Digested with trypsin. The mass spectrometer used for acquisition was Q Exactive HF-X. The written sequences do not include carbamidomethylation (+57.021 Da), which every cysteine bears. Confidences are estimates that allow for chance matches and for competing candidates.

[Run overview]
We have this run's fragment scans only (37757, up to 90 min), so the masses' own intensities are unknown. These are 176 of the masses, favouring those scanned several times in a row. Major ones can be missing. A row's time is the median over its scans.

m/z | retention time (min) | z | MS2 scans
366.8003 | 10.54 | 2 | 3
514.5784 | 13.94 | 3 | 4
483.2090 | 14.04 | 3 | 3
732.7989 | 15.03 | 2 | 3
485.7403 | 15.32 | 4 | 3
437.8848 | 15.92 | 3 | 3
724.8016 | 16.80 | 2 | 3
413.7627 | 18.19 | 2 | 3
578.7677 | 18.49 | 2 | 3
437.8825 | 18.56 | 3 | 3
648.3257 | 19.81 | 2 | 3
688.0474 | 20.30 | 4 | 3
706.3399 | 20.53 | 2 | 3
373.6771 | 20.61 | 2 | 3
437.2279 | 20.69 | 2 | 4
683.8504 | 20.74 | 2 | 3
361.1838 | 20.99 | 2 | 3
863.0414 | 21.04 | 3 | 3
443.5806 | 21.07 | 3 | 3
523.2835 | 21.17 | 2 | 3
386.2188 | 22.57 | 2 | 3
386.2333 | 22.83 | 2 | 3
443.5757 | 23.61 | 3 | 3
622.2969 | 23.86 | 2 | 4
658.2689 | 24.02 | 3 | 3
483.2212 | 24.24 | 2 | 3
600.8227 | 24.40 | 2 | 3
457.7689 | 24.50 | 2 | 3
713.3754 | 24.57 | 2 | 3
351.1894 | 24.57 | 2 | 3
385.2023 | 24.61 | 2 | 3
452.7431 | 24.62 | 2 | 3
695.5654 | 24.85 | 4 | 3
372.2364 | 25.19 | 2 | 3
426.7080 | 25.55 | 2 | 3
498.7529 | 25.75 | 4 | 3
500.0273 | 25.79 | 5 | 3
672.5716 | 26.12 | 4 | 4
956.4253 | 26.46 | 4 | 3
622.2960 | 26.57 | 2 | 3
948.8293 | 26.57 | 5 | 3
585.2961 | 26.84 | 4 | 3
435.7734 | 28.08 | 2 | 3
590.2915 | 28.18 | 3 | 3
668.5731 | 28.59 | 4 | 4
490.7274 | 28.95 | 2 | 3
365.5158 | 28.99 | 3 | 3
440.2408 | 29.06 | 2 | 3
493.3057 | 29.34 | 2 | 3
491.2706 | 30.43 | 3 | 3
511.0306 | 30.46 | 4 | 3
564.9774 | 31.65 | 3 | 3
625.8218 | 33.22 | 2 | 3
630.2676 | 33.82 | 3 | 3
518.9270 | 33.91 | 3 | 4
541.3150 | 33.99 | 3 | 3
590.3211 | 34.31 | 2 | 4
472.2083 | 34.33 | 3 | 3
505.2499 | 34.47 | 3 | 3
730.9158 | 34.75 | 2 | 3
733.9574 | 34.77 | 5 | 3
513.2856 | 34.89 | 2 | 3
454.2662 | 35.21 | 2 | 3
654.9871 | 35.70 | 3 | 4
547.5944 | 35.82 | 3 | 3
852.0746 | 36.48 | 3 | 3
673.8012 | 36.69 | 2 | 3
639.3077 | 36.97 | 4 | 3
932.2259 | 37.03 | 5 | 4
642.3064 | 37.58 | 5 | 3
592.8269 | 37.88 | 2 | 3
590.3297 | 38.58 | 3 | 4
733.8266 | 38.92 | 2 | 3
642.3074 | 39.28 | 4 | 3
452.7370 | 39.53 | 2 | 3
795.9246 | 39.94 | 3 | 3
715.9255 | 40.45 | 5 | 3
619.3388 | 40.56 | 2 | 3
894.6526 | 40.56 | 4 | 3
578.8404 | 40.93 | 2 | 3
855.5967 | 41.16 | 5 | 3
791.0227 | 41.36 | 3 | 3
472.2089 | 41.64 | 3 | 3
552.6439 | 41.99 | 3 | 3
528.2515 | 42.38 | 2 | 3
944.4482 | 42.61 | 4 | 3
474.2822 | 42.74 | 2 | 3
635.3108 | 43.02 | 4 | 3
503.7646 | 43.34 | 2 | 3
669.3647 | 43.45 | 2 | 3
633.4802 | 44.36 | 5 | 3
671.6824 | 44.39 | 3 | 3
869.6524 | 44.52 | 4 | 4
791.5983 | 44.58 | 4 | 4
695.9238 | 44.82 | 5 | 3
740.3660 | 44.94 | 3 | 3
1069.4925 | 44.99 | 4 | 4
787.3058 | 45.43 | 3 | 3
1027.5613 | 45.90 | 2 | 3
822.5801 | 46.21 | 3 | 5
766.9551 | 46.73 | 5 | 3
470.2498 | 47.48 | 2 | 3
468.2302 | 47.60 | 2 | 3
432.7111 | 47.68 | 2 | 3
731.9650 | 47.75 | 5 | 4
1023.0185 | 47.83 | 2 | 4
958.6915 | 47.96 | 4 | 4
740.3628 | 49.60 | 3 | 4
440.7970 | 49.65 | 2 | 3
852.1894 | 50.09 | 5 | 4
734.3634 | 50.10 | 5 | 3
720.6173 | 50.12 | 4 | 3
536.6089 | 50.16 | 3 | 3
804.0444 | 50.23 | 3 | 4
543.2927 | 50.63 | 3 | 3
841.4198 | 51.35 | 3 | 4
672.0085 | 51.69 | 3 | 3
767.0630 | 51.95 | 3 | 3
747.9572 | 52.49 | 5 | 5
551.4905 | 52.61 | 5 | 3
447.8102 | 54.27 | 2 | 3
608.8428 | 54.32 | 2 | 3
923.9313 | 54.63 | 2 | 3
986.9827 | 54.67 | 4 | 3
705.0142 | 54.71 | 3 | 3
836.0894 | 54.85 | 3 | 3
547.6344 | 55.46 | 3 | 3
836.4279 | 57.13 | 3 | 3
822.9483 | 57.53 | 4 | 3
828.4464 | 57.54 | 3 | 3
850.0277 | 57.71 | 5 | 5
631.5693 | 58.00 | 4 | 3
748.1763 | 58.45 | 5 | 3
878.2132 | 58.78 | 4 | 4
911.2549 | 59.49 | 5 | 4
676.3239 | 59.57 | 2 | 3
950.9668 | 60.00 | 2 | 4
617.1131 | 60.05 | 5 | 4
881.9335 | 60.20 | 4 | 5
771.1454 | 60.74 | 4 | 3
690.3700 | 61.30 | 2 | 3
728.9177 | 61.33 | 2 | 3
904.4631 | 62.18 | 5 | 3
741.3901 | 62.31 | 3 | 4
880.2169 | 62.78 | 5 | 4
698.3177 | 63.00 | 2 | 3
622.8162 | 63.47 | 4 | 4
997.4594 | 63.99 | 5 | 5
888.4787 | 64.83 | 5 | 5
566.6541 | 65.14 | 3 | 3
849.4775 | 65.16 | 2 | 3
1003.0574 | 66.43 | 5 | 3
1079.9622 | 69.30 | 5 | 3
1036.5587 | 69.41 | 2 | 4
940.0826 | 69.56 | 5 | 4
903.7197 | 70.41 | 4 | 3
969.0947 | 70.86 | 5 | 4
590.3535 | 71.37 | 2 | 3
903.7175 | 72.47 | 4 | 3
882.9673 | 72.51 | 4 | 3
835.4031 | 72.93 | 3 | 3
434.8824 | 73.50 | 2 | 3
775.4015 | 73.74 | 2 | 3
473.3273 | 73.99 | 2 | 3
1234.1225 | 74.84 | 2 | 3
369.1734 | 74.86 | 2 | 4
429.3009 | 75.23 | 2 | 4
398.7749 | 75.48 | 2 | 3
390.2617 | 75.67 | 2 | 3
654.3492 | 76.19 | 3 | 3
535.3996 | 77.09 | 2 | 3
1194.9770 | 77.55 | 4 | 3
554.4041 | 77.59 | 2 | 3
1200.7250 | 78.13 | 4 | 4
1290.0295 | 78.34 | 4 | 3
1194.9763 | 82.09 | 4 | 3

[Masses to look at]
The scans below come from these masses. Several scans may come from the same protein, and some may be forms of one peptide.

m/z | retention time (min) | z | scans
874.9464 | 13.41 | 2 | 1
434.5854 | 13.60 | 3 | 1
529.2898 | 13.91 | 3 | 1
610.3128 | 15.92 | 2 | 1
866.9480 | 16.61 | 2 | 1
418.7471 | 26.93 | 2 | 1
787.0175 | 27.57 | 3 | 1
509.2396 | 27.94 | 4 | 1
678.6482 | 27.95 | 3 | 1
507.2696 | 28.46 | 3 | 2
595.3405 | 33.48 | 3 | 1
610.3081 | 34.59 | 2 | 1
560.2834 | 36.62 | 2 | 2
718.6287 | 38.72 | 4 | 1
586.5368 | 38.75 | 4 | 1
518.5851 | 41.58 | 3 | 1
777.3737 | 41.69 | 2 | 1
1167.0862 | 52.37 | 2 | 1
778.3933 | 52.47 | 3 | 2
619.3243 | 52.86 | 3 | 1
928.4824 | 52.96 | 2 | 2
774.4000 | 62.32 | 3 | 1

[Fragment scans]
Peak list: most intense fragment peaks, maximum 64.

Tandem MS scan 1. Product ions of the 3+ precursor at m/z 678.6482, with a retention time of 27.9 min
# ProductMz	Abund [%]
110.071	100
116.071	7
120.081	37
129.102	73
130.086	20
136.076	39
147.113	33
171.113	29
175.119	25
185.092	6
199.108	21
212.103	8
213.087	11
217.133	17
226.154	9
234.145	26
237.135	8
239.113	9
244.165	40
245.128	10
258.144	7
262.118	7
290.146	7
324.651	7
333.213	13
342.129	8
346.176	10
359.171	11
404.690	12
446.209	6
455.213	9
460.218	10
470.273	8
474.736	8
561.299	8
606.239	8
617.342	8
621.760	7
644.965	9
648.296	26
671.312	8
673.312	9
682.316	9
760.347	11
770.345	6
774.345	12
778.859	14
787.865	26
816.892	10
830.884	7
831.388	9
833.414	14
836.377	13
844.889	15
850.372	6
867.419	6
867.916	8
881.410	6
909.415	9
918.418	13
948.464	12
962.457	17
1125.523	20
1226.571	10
Plausible peptides:
#1 TPFNPNHTYESEFHVSK, very strong
Assignments: immonium H 110.071, immonium F 120.081, y1-H2O 129.102, y1-NH3 130.086, immonium Y 136.076, y1 147.113, a2 171.113, b2 199.108, int. NP 212.103, int. PF-CO 217.133, y2 234.145, int. HV 237.135, int. HT 239.113, int. PF 245.128, int. FN 262.118, y3 333.213, b3 346.176, int. PFN 359.171, b7²⁺ 404.690, b8-H2O²⁺ 446.209, b8²⁺ 455.213, b4 460.218, y4 470.273, y5 617.342, y16³⁺ 644.965, b6 671.312, y11-H2O²⁺ 673.312, y11²⁺ 682.316, y13-H2O²⁺ 778.859, y13²⁺ 787.865, y7 833.414, y14-NH3²⁺ 836.377, y14²⁺ 844.889, b8 909.415, y15²⁺ 918.418, y8 962.457, y9 1125.523, y10 1226.571

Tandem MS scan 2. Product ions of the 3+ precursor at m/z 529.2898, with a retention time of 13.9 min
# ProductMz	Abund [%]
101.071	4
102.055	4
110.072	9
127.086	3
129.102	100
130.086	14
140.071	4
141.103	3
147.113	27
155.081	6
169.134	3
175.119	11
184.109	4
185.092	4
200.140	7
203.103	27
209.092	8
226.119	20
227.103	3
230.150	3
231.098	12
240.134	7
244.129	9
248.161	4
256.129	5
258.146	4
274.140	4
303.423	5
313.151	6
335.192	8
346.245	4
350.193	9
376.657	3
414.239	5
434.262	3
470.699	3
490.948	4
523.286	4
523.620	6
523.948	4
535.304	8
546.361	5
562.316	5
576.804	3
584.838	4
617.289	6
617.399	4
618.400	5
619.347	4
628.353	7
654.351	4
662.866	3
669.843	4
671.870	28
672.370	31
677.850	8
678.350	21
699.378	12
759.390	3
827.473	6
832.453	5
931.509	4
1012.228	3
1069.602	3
Plausible peptides:
#1 DKSSVLEKHQVSTK, very strong
Assignments: immonium Q 101.071, immonium E 102.055, immonium H 110.072, y1-H2O 129.102, y1-NH3 130.086, y1 147.113, b2-H2O 226.119, b2-NH3 227.103, y2-H2O 230.150, b2 244.129, y2 248.161, int. SSV-H2O 256.129, int. SSV 274.140, b3-H2O 313.151, y3 335.192, y6²⁺ 350.193, y7²⁺ 414.239, y4 434.262, y13³⁺ 490.948, p-H2O³⁺ 523.286, p-H2O³⁺ M+1 523.620, y9²⁺ 535.304, y5 562.316, b10²⁺ 576.804, y10²⁺ 584.838, y11-H2O²⁺ 619.347, y11²⁺ 628.353, y12-H2O²⁺ 662.866, y12²⁺ 671.870, y12²⁺ M+1 672.370, y6 699.378, b7 759.390, y7 827.473, y9 1069.602

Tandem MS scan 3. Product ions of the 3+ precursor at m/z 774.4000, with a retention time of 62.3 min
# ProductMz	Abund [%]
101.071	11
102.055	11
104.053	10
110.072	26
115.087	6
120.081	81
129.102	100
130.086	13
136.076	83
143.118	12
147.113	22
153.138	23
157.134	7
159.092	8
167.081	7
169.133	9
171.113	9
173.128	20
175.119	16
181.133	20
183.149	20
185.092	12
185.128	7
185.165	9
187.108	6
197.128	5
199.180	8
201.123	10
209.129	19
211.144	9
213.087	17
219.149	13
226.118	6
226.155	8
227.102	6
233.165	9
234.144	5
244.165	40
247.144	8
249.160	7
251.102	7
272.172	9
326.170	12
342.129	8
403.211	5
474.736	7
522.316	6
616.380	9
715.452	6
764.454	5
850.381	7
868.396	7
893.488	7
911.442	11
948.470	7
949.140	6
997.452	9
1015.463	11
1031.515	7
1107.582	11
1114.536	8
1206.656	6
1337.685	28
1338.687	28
Plausible peptides:
#1 ALLHCEGSFVVDVIDFKGWK isolated at M+1, strong
Assignments: immonium E 102.055, immonium H 110.072, immonium F 120.081, y1-H2O 129.102, y1-NH3 130.086, y1 147.113, a2 157.134, immonium W 159.092, b2 185.128, b8-H2O 850.381, b8 868.396, y7 893.488, b9-H2O 997.452, b9 1015.463, y9 1107.582, b10 1114.536, y10 1206.656

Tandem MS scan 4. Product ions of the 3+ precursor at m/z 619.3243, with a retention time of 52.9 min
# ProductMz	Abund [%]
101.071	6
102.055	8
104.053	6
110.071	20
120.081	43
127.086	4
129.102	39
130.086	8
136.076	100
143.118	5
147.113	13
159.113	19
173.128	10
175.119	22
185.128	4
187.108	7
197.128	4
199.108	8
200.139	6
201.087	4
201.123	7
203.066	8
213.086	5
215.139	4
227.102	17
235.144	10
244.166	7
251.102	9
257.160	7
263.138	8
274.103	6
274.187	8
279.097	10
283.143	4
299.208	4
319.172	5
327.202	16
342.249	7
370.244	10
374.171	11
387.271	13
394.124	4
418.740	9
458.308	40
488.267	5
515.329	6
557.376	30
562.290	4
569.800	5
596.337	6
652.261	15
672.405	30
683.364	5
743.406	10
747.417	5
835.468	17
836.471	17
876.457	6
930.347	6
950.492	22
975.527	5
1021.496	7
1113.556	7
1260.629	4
Plausible peptides:
#1 AKGIPEFYDYDVALVR, very strong
Assignments: immonium E 102.055, b3-H2O²⁺ 120.081, immonium Y 136.076, y1 175.119, int. AL 185.128, int. PE-CO 199.108, b2 200.139, int. PE 227.102, int. YD-CO 251.102, b3 257.160, y2 274.187, int. YD 279.097, int. KGI 299.208, a4 342.249, b4 370.244, int. PEF 374.171, y3 387.271, int. DYD 394.124, y4 458.308, y5 557.376, b6 596.337, int. PEFYD 652.261, y6 672.405, b7 743.406, y7 835.468, y7 M+1 836.471, y8 950.492, b9 1021.496, y9 1113.556, y10 1260.629

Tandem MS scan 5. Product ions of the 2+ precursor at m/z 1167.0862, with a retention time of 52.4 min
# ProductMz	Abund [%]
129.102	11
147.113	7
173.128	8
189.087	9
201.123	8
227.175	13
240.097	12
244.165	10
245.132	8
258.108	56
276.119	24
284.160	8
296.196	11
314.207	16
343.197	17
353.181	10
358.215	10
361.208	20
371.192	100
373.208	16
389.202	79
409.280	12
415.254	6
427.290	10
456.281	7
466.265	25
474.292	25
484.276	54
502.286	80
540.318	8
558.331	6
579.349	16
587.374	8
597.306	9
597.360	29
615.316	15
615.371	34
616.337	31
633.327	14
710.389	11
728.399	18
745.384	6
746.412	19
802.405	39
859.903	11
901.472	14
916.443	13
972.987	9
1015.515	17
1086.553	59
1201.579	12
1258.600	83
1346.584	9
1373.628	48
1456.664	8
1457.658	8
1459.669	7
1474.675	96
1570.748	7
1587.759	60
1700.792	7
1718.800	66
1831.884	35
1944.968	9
Plausible peptides:
#1 STSIIIMLTDGDANVGESRPEK, very strong
Assignments: y1-H2O 129.102, y1 147.113, int. SI-CO 173.128, b2 189.087, int. SI 201.123, int. II 227.175, int. IM 245.132, b3-H2O 258.108, b3 276.119, int. SII-H2O 296.196, int. SII 314.207, int. IIM 358.215, a4 361.208, b4-H2O 371.192, y3 373.208, b4 389.202, int. TSII 415.254, int. SIII 427.290, a5 474.292, b5-H2O 484.276, b5 502.286, a6 587.374, b6-H2O 597.360, b6 615.371, y5 616.337, b7-H2O 728.399, y6 745.384, b7 746.412, y7 802.405, y16²⁺ 859.903, y8 901.472, y17²⁺ 916.443, y18²⁺ 972.987, y9 1015.515, y10 1086.553, y11 1201.579, y12 1258.600, y13 1373.628, y14-H2O 1456.664, y14-NH3 1457.658, y14 1474.675, y15 1587.759, b17-NH3 1700.792, y16 1718.800, y17 1831.884, y18 1944.968

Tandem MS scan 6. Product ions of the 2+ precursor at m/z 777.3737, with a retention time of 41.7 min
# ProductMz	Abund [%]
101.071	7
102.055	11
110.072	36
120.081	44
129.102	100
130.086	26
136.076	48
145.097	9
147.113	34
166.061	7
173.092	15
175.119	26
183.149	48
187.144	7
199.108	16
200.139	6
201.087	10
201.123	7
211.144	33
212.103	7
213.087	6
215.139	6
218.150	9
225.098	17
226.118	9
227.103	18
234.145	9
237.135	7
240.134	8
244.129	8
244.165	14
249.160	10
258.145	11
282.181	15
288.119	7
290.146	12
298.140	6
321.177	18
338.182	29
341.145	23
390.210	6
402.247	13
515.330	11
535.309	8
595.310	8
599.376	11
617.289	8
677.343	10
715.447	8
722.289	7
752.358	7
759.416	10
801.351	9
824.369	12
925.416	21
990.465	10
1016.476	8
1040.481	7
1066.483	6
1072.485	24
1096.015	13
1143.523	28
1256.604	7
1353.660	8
Plausible peptides:
#1 AEPLAFTFSHDYR, very strong
Assignments: immonium E 102.055, immonium H 110.072, immonium F 120.081, immonium Y 136.076, a2 173.092, y1 175.119, b2 201.087, int. PLA 282.181, b3 298.140, y2 338.182, y6 824.369, y7 925.416, y8 1072.485, y9 1143.523, y10 1256.604, y11 1353.660

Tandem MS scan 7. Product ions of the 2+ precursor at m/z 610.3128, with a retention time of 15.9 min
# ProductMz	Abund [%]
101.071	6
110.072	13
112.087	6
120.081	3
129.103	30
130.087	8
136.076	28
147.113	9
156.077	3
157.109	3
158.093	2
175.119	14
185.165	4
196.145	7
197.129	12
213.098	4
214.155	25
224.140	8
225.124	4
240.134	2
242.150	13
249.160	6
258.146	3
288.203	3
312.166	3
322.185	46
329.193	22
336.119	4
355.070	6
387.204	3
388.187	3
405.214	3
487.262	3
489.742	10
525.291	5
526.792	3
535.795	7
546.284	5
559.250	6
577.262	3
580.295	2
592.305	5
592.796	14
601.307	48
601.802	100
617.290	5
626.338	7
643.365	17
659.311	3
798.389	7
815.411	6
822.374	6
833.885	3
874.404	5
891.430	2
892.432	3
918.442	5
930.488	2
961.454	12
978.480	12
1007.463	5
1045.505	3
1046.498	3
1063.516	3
Plausible peptides:
#1 QLYGDTGRPGR, very strong
Assignments: a1 101.071, immonium R-NH3 112.087, immonium Y 136.076, y1-H2O 157.109, y1-NH3 158.093, y1 175.119, a2 214.155, b2-H2O 224.140, b2-NH3 225.124, b2 242.150, y3-NH3 312.166, y6²⁺ 322.185, y3 329.193, int. YGD 336.119, b3-H2O 387.204, b3-NH3 388.187, b3 405.214, y9²⁺ 489.742, y5-NH3 525.291, y10²⁺ 546.284, b5-H2O 559.250, b5 577.262, p-H2O²⁺ 601.307, p-NH3²⁺ 601.802, y6-NH3 626.338, y6 643.365, y8-NH3 798.389, y8 815.411, b8-NH3 874.404, b8 891.430, b8 M+1 892.432, y9-NH3 961.454, y9 978.480, b10 1045.505

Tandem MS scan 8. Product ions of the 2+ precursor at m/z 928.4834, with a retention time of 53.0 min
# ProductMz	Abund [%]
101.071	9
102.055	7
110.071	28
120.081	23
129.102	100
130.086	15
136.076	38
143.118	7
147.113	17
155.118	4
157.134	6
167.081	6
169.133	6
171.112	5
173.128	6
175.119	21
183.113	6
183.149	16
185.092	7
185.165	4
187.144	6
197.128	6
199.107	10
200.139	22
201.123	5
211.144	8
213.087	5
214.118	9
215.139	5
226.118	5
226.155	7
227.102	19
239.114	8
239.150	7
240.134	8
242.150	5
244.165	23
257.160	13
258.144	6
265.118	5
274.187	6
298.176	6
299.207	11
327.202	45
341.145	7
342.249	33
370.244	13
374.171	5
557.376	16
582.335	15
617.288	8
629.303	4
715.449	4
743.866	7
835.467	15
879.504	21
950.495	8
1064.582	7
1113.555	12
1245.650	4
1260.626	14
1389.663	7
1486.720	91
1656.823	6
Same neutral mass as scan 4, in a different charge state and at about the same time. Recurring here: scan 4's b4, y1, y2, y5, y7, y8, y9 and y10.
Plausible peptides:
#1 AKGIPEFYDYDVALVR, very strong
Assignments: immonium E 102.055, immonium F 120.081, immonium Y 136.076, y1 175.119, b2-NH3 183.113, b2 200.139, b3-H2O 239.150, b3-NH3 240.134, b3 257.160, y2 274.187, int. KGI 299.207, a4 342.249, b4 370.244, int. PEF 374.171, y5 557.376, y12²⁺ 743.866, y7 835.467, y8 950.495, y9 1113.555, y10 1260.626, y11 1389.663, y12 1486.720, y14 1656.823

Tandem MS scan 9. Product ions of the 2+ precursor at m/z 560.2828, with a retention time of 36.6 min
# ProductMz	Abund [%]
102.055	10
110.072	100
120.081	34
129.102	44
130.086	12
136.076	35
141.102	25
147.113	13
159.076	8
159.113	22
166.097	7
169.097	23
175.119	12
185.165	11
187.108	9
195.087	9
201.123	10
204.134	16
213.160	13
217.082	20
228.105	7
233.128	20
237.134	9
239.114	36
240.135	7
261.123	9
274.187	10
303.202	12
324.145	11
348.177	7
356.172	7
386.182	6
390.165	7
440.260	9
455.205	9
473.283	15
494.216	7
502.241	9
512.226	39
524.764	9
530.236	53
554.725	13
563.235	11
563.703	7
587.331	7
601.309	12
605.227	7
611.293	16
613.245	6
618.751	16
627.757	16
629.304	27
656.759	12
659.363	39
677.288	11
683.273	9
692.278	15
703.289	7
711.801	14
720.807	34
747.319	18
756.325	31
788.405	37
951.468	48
Plausible peptides:
#1 APYEWGQLR, very strong
Assignments: immonium E 102.055, immonium Y 136.076, a2 141.102, b2 169.097, y1 175.119, int. PYE 390.165, y4 473.283, y8²⁺ 524.764, y5 659.363, y6 788.405, y7 951.468

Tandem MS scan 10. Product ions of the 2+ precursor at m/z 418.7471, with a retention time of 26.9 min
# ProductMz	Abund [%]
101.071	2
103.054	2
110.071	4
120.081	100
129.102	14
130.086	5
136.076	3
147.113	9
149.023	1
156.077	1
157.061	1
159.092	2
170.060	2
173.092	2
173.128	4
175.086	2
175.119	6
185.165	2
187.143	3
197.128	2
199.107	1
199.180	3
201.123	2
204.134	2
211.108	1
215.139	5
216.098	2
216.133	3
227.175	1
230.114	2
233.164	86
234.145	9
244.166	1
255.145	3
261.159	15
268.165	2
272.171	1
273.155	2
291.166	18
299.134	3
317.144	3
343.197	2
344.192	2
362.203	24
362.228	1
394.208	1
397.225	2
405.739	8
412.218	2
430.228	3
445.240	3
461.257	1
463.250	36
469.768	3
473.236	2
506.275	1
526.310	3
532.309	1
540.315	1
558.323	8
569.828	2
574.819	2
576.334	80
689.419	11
Plausible peptides:
#1 FIITAGSK, very strong
Assignments: immonium F 120.081, y1-H2O 129.102, y1-NH3 130.086, y1 147.113, y4-NH3²⁺ 173.092, int. IT-CO 187.143, int. IT-H2O 197.128, int. II-CO 199.180, int. IT 215.139, int. AGS 216.098, y2-H2O 216.133, int. II 227.175, int. TAG 230.114, a2 233.164, y2 234.145, b2 261.159, y3-H2O 273.155, y3 291.166, int. TAGS 317.144, int. ITAG 343.197, y4-H2O 344.192, y4 362.203, y5-H2O 445.240, y5 463.250, y6-H2O 558.323, y6 576.334, y7 689.419

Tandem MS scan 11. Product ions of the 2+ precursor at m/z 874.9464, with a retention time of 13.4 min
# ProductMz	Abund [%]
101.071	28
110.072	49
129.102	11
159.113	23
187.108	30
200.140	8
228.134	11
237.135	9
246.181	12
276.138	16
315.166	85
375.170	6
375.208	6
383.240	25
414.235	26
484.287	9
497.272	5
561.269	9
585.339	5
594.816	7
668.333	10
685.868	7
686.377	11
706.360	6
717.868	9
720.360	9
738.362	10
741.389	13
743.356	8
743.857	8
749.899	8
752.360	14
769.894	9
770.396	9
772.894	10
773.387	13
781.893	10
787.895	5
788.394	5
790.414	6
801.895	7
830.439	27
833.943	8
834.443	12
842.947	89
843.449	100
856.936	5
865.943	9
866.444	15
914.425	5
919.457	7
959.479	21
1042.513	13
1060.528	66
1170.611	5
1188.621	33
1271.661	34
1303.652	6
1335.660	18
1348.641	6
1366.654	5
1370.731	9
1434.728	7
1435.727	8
Plausible peptides:
#1 SVQVM[Oxidation]KTEGSTTTHVK, very strong
Assignments: immonium Q 101.071, immonium H 110.072, y1-H2O 129.102, a2 159.113, b2 187.108, int. VQ-CO 200.140, int. VQ 228.134, int. HV 237.135, y2 246.181, int. M[Oxidation]K 276.138, b3 315.166, int. QVM[Oxidation] 375.170, int. VM[Oxidation]K 375.208, y3 383.240, b4 414.235, y4 484.287, b5-CH4SO 497.272, b5 561.269, y5 585.339, y11²⁺ 594.816, y12²⁺ 668.333, y13-CH4SO²⁺ 685.868, y6 686.377, y13²⁺ 717.868, b14-H2O²⁺ 743.356, b14-H2O²⁺ M+1 743.857, y14-CH4SO²⁺ 749.899, b14²⁺ 752.360, y14-H2O²⁺ 772.894, b7-NH3 773.387, y14²⁺ 781.893, b7 790.414, b15²⁺ 801.895, y8 830.439, p-CH4SO²⁺ 842.947, p-CH4SO²⁺ M+1 843.449, p-H2O²⁺ 865.943, p-H2O²⁺ M+1 866.444, b8 919.457, y9 959.479, y10-H2O 1042.513, y10 1060.528, y11-H2O 1170.611, y11 1188.621, y12-CH4SO 1271.661, y12 1335.660, b13-H2O 1348.641, b13 1366.654, y13-CH4SO 1370.731, y13 1434.728, y13 M+1 1435.727

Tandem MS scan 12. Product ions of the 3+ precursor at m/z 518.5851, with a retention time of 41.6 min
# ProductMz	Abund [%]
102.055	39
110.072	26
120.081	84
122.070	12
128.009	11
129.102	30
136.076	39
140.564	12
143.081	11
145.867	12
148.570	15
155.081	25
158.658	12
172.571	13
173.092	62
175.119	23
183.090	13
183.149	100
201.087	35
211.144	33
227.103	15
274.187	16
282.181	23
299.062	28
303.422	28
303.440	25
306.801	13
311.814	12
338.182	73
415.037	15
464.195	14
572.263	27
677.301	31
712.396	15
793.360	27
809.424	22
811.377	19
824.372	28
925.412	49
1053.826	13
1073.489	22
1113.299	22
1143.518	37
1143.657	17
The same neutral mass as scan 6, at another charge and at about the same time. Recurring here: scan 6's b2, y1, y2, y6, y7 and y9.
Plausible peptides:
#1 AEPLAFTFSHDYR, very strong
Assignments: immonium E 102.055, immonium H 110.072, immonium F 120.081, immonium Y 136.076, a2 173.092, y1 175.119, int. PL-CO 183.149, b2 201.087, int. PL 211.144, int. EP 227.103, int. PLA 282.181, y2 338.182, y9²⁺ 572.263, y5 677.301, y6 824.372, y7 925.412, y9 1143.518

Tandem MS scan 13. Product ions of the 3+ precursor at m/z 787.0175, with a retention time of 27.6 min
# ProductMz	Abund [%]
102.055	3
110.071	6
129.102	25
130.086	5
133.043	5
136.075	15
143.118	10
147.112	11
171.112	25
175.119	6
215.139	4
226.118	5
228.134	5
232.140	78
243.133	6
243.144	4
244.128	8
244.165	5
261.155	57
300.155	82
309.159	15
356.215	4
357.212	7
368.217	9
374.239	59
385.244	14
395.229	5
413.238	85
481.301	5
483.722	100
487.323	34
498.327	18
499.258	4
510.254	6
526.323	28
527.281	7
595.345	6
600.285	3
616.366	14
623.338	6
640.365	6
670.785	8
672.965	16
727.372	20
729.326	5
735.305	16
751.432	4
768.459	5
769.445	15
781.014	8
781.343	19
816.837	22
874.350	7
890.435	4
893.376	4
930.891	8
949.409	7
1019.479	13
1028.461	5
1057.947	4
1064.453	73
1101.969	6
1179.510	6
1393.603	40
Plausible peptides:
#1 LNDRLDYECVDGYENRDGR, very strong
Assignments: immonium E 102.055, immonium C(cam) 133.043, immonium Y 136.075, y1 175.119, b2 228.134, y2 232.140, y4-H2O²⁺ 243.133, y5-H2O²⁺ 300.155, y5²⁺ 309.159, y8²⁺ 483.722, b4 499.258, y5-NH3 600.285, y11²⁺ 670.785, y16³⁺ 672.965, b6 727.372, y6-NH3 729.326, y12²⁺ 735.305, p-H2O³⁺ 781.014, p-NH3³⁺ 781.343, y13²⁺ 816.837, y14²⁺ 874.350, b7 890.435, y15²⁺ 930.891, y8-NH3 949.409, b8 1019.479, y17-NH3²⁺ 1057.947, b17²⁺ 1064.453, b9 1179.510, b11 1393.603

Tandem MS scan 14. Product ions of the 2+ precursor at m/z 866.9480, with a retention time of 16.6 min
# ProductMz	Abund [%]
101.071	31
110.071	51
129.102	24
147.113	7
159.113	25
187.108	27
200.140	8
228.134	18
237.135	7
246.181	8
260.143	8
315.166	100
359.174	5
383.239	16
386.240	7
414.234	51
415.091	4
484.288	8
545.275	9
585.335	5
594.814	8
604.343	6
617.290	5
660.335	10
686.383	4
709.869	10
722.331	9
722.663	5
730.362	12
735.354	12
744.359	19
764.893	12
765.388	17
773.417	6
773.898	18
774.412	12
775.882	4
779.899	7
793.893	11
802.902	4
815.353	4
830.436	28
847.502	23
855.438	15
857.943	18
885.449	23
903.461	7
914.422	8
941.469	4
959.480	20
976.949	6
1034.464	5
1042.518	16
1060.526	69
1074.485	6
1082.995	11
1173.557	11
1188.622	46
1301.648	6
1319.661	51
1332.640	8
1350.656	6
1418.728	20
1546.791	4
Against scan 11, this peptide measures about 16.00 Da lighter. The peaks in common include that scan's y4, y5, y6, y8, y9, y10, y11 and y11²⁺. Shifted by that mass, divided by the ion's charge: that scan's b5 to 545.275, b7 to 774.412, b8 to 903.461, b13 to 1350.656, b14²⁺ to 744.359.
Plausible peptides:
#1 SVQVMKTEGSTTTHVK, very strong
Assignments: immonium Q 101.071, immonium H 110.071, y1-H2O 129.102, y1 147.113, a2 159.113, b2 187.108, int. VQ-CO 200.140, int. VQ 228.134, int. HV 237.135, y2 246.181, int. MK 260.143, b3 315.166, int. QVM 359.174, y3 383.239, a4 386.240, b4 414.234, y4 484.288, b5 545.275, y5 585.335, y11²⁺ 594.814, y12²⁺ 660.335, y6 686.383, y13²⁺ 709.869, b14-H2O²⁺ 735.354, b14²⁺ 744.359, y14-H2O²⁺ 764.893, y14-NH3²⁺ 765.388, y7 773.417, y14²⁺ 773.898, b7 774.412, b15²⁺ 793.893, y8 830.436, p-H2O²⁺ 857.943, b8-H2O 885.449, b8 903.461, y9-H2O 941.469, y9 959.480, y10-H2O 1042.518, y10 1060.526, y11 1188.622, y12-H2O 1301.648, y12 1319.661, b13-H2O 1332.640, b13 1350.656, y13 1418.728, y14 1546.791

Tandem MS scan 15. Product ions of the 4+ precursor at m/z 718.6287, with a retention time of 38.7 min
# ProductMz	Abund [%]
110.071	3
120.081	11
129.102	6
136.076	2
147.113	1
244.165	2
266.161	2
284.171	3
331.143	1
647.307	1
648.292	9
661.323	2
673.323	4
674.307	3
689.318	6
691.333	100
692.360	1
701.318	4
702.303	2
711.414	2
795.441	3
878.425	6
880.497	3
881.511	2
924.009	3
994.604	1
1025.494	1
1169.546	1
Plausible peptides:
#1 KIFTSDADFSGITNDHKLAVSQVIHK, strong
Assignments: immonium H 110.071, immonium F 120.081, y1-H2O 129.102, y1 147.113, y2-H2O 266.161, y2 284.171, b6 692.360, y6 711.414, y14²⁺ 795.441, b8 878.425, y16²⁺ 880.497, y8 881.511, y17²⁺ 924.009, y9 994.604, b9 1025.494, b11 1169.546

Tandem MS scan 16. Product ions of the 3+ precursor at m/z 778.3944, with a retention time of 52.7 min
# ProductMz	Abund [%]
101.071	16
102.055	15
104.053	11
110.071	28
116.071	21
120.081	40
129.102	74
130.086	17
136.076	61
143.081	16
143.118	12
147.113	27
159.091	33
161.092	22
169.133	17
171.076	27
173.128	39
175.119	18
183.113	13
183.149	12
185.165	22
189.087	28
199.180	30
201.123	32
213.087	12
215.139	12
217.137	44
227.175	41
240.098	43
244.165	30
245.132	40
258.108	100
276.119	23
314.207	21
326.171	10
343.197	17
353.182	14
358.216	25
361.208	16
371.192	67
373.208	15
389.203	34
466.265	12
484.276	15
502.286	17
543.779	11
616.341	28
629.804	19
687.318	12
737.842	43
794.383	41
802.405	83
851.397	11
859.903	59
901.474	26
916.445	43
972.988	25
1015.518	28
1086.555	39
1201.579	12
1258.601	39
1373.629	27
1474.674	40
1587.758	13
Same neutral mass as scan 5, at another charge and at about the same time. Recurring here: that scan's y11, y12, y13, y14, y15, y16²⁺, y17²⁺ and y18²⁺.
Plausible peptides:
#1 STSIIIMLTDGDANVGESRPEK, very strong
Assignments: immonium E 102.055, immonium M 104.053, y1-H2O 129.102, y1-NH3 130.086, y1 147.113, a2 161.092, b2-H2O 171.076, int. SI-CO 173.128, int. SI-H2O 183.113, b2 189.087, int. II-CO 199.180, int. SI 201.123, int. LT 215.139, int. IM-CO 217.137, int. II 227.175, int. IM 245.132, b3-H2O 258.108, b3 276.119, int. SII 314.207, int. IIM 358.216, a4 361.208, b4-H2O 371.192, y3 373.208, b4 389.203, b5-H2O 484.276, b5 502.286, y10²⁺ 543.779, y5 616.341, y12²⁺ 629.804, y13²⁺ 687.318, y14²⁺ 737.842, y15²⁺ 794.383, y7 802.405, y16-NH3²⁺ 851.397, y16²⁺ 859.903, y8 901.474, y17²⁺ 916.445, y18²⁺ 972.988, y9 1015.518, y10 1086.555, y11 1201.579, y12 1258.601, y13 1373.629, y14 1474.674, y15 1587.758

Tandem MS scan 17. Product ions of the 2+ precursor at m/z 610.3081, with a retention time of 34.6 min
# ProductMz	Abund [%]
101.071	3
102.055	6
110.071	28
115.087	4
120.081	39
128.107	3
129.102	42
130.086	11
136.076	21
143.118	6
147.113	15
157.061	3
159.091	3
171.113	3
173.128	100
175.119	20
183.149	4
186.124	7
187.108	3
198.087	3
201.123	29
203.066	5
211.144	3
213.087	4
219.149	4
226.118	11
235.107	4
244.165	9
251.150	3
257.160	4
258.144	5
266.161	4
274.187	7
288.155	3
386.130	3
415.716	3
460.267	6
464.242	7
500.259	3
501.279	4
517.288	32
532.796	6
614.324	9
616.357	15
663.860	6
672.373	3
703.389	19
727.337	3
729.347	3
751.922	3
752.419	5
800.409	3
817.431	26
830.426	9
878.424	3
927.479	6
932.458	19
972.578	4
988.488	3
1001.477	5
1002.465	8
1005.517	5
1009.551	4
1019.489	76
Plausible peptides:
#1 SLSDNSVGWVR, very strong
Assignments: immonium W 159.091, a2 173.128, y1 175.119, int. SV 187.108, b2 201.123, int. SD 203.066, y2-NH3 257.160, y2 274.187, b3 288.155, y3 460.267, y4-NH3 500.259, y4 517.288, y5 616.357, y6 703.389, y7-NH3 800.409, y7 817.431, y8 932.458, y9-H2O 1001.477, y9-NH3 1002.465, y9 1019.489

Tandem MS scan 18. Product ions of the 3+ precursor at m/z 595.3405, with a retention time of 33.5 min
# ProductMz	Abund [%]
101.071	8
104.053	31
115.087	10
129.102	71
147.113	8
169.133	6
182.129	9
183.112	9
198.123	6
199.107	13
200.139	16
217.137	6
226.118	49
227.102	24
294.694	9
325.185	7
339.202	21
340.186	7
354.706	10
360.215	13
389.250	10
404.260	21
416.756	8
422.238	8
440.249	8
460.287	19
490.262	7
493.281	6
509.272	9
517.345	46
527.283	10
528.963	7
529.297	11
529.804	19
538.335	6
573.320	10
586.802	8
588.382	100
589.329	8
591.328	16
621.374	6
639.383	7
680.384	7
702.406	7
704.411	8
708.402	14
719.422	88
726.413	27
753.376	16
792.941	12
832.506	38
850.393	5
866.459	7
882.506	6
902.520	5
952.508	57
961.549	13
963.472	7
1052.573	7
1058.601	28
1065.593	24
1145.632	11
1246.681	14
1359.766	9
Plausible peptides:
#1 KAPQLTSPELMALTRK, very strong
Assignments: immonium Q 101.071, immonium M 104.053, y1-H2O 129.102, y1 147.113, b2-H2O 182.129, b2-NH3 183.112, int. PQ-CO 198.123, int. PE-CO 199.107, b2 200.139, int. PQ 226.118, int. PE 227.102, y5²⁺ 294.694, int. PQL 339.202, int. PEL 340.186, b7-H2O²⁺ 354.706, y6²⁺ 360.215, y3 404.260, y7²⁺ 416.756, int. PQLT 440.249, y4 517.345, int. PQLTS 527.283, y14³⁺ 528.963, y14³⁺ M+1 529.297, y9²⁺ 529.804, b5 538.335, y10²⁺ 573.320, y5 588.382, b6-H2O 621.374, b6 639.383, y12²⁺ 680.384, b7-H2O 708.402, y6 719.422, b7 726.413, y14²⁺ 792.941, y7 832.506, b9 952.508, y8 961.549, y9 1058.601, b10 1065.593, y10 1145.632, y11 1246.681, y12 1359.766

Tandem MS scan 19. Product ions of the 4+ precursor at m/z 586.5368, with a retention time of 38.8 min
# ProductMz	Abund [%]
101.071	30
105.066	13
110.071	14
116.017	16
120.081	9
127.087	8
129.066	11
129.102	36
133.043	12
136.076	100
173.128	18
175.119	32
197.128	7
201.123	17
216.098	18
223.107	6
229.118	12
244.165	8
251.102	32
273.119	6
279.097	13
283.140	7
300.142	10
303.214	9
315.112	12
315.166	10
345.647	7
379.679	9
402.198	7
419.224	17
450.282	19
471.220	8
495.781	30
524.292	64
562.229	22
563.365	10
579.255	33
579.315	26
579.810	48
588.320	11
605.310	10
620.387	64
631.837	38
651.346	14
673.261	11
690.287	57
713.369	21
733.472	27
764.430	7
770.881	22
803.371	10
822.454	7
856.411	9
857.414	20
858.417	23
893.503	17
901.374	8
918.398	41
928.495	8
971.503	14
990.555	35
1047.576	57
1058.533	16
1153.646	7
Plausible peptides:
#1 KADSCQLDYSQGPCLGLFKR, very strong
Assignments: immonium Q 101.071, immonium F 120.081, immonium C(cam) 133.043, immonium Y 136.076, y1 175.119, int. LD-CO 201.123, int. SQ 216.098, int. YS-CO 223.107, int. LD 229.118, int. YS 251.102, int. SQG 273.119, int. DY 279.097, int. QGP 283.140, y2 303.214, int. GPC 315.112, b3 315.166, b6²⁺ 345.647, b4 402.198, y3 450.282, y8²⁺ 495.781, y9²⁺ 524.292, b5 562.229, y4 563.365, y10-NH3²⁺ 579.810, y10²⁺ 588.320, y5 620.387, y11²⁺ 631.837, b6-NH3 673.261, b6 690.287, y12²⁺ 713.369, y6 733.472, y13²⁺ 770.881, b7 803.371, y7 893.503, b8-NH3 901.374, b8 918.398, y8 990.555, y9 1047.576

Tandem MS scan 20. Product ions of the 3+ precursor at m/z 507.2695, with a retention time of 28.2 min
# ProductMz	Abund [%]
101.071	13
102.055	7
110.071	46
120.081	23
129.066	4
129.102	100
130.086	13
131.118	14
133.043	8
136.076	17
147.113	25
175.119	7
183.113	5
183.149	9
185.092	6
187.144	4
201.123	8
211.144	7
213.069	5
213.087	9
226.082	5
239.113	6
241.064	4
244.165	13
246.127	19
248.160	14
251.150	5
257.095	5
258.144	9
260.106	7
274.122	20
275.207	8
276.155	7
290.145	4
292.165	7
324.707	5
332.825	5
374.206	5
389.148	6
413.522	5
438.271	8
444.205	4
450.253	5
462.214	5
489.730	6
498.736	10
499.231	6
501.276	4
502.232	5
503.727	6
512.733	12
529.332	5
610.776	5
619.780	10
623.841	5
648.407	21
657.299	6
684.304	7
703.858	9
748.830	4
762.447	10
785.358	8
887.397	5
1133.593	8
Plausible peptides:
#1 ICLDQQNPLYKK, very strong
Assignments: immonium Q 101.071, y1-H2O 129.102, y1-NH3 130.086, immonium C(cam) 133.043, immonium Y 136.076, y1 147.113, a2 246.127, b2 274.122, y2 275.207, y5²⁺ 324.707, int. PLY 374.206, int. CLD 389.148, y3 438.271, y8-NH3²⁺ 501.276, b4 502.232, y10²⁺ 623.841, y5 648.407, y11²⁺ 703.858, y6 762.447, y9 1133.593

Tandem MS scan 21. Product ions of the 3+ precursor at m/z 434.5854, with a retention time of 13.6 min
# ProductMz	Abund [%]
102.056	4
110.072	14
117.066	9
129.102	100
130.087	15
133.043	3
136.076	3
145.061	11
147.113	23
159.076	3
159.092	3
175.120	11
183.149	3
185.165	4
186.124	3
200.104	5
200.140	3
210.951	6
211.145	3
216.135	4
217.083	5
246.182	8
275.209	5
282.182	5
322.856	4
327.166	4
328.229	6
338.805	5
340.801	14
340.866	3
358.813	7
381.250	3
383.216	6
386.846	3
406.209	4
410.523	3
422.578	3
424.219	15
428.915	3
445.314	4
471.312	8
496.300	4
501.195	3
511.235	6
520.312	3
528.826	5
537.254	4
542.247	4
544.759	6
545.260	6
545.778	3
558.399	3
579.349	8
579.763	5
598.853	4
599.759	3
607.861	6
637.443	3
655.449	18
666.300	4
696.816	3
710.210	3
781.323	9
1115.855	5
Plausible peptides:
#1 SGTDSAKPLAVKK, very strong
Assignments: a2 117.066, y1-H2O 129.102, y1-NH3 130.087, b2 145.061, y1 147.113, y2 275.209, int. PLA 282.182, y6²⁺ 328.229, int. PLAV 381.250, p-NH3³⁺ 428.915, y4 445.314, y9²⁺ 471.312, b6-H2O 501.195, y10-NH3²⁺ 520.312, y10²⁺ 528.826, y5 558.399, y11²⁺ 579.349, y12-H2O²⁺ 598.853, y12²⁺ 607.861, y6 655.449

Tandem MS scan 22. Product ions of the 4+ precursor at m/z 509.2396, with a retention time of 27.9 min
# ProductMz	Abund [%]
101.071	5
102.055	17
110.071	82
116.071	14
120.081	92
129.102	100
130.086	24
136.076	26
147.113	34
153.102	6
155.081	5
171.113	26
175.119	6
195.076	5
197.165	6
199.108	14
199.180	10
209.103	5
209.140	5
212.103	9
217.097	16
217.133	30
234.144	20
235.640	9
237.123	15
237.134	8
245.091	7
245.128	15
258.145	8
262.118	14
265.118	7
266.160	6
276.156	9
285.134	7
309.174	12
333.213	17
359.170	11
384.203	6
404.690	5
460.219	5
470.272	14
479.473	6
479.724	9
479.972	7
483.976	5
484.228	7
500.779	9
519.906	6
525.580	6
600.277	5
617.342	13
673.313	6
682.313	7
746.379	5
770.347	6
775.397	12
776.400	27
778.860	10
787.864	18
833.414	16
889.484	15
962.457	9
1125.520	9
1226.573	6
Same neutral mass as scan 1, in a different charge state and at about the same time. The peaks in common include scan 1's y4, y5, y7, y8, y9, y10, y11²⁺ and y13²⁺.
Plausible peptides:
#1 TPFNPNHTYESEFHVSK, very strong
Assignments: immonium E 102.055, immonium H 110.071, immonium F 120.081, y1-H2O 129.102, y1-NH3 130.086, immonium Y 136.076, y1 147.113, a2 171.113, b2 199.108, int. HV-CO 209.140, int. NP 212.103, int. PF-CO 217.133, y2 234.144, y4²⁺ 235.640, int. TY-CO 237.123, int. HV 237.134, int. PF 245.128, int. FN 262.118, int. TY 265.118, int. FH 285.134, y5²⁺ 309.174, y3 333.213, int. PFN 359.170, int. FHV 384.203, b7²⁺ 404.690, b4 460.219, y4 470.272, y16⁴⁺ 483.976, y16⁴⁺ M+1 484.228, y13³⁺ 525.580, y5 617.342, y11-H2O²⁺ 673.313, y11²⁺ 682.313, y6 746.379, y13-H2O²⁺ 778.860, y13²⁺ 787.864, y7 833.414, y8 962.457, y9 1125.520, y10 1226.573

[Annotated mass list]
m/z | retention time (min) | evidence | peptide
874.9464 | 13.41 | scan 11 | SVQVM[Oxidation]KTEGSTTTHVK
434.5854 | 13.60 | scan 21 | SGTDSAKPLAVKK
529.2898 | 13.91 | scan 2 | DKSSVLEKHQVSTK
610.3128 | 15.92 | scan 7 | QLYGDTGRPGR
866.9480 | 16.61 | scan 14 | SVQVMKTEGSTTTHVK
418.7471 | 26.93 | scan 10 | FIITAGSK
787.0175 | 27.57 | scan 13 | LNDRLDYECVDGYENRDGR
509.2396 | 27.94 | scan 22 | TPFNPNHTYESEFHVSK
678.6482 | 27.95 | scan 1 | TPFNPNHTYESEFHVSK
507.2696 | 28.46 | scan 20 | ICLDQQNPLYKK
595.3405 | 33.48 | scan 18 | KAPQLTSPELMALTRK
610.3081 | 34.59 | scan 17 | SLSDNSVGWVR
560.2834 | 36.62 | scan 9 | APYEWGQLR
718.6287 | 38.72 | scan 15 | KIFTSDADFSGITNDHKLAVSQVIHK
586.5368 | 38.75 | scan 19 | KADSCQLDYSQGPCLGLFKR
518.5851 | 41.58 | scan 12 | AEPLAFTFSHDYR
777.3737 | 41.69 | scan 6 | AEPLAFTFSHDYR
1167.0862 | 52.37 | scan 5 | STSIIIMLTDGDANVGESRPEK
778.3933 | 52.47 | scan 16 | STSIIIMLTDGDANVGESRPEK
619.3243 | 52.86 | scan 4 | AKGIPEFYDYDVALVR
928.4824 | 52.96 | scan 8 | AKGIPEFYDYDVALVR
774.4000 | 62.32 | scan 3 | ALLHCEGSFVVDVIDFKGWK isolated at M+1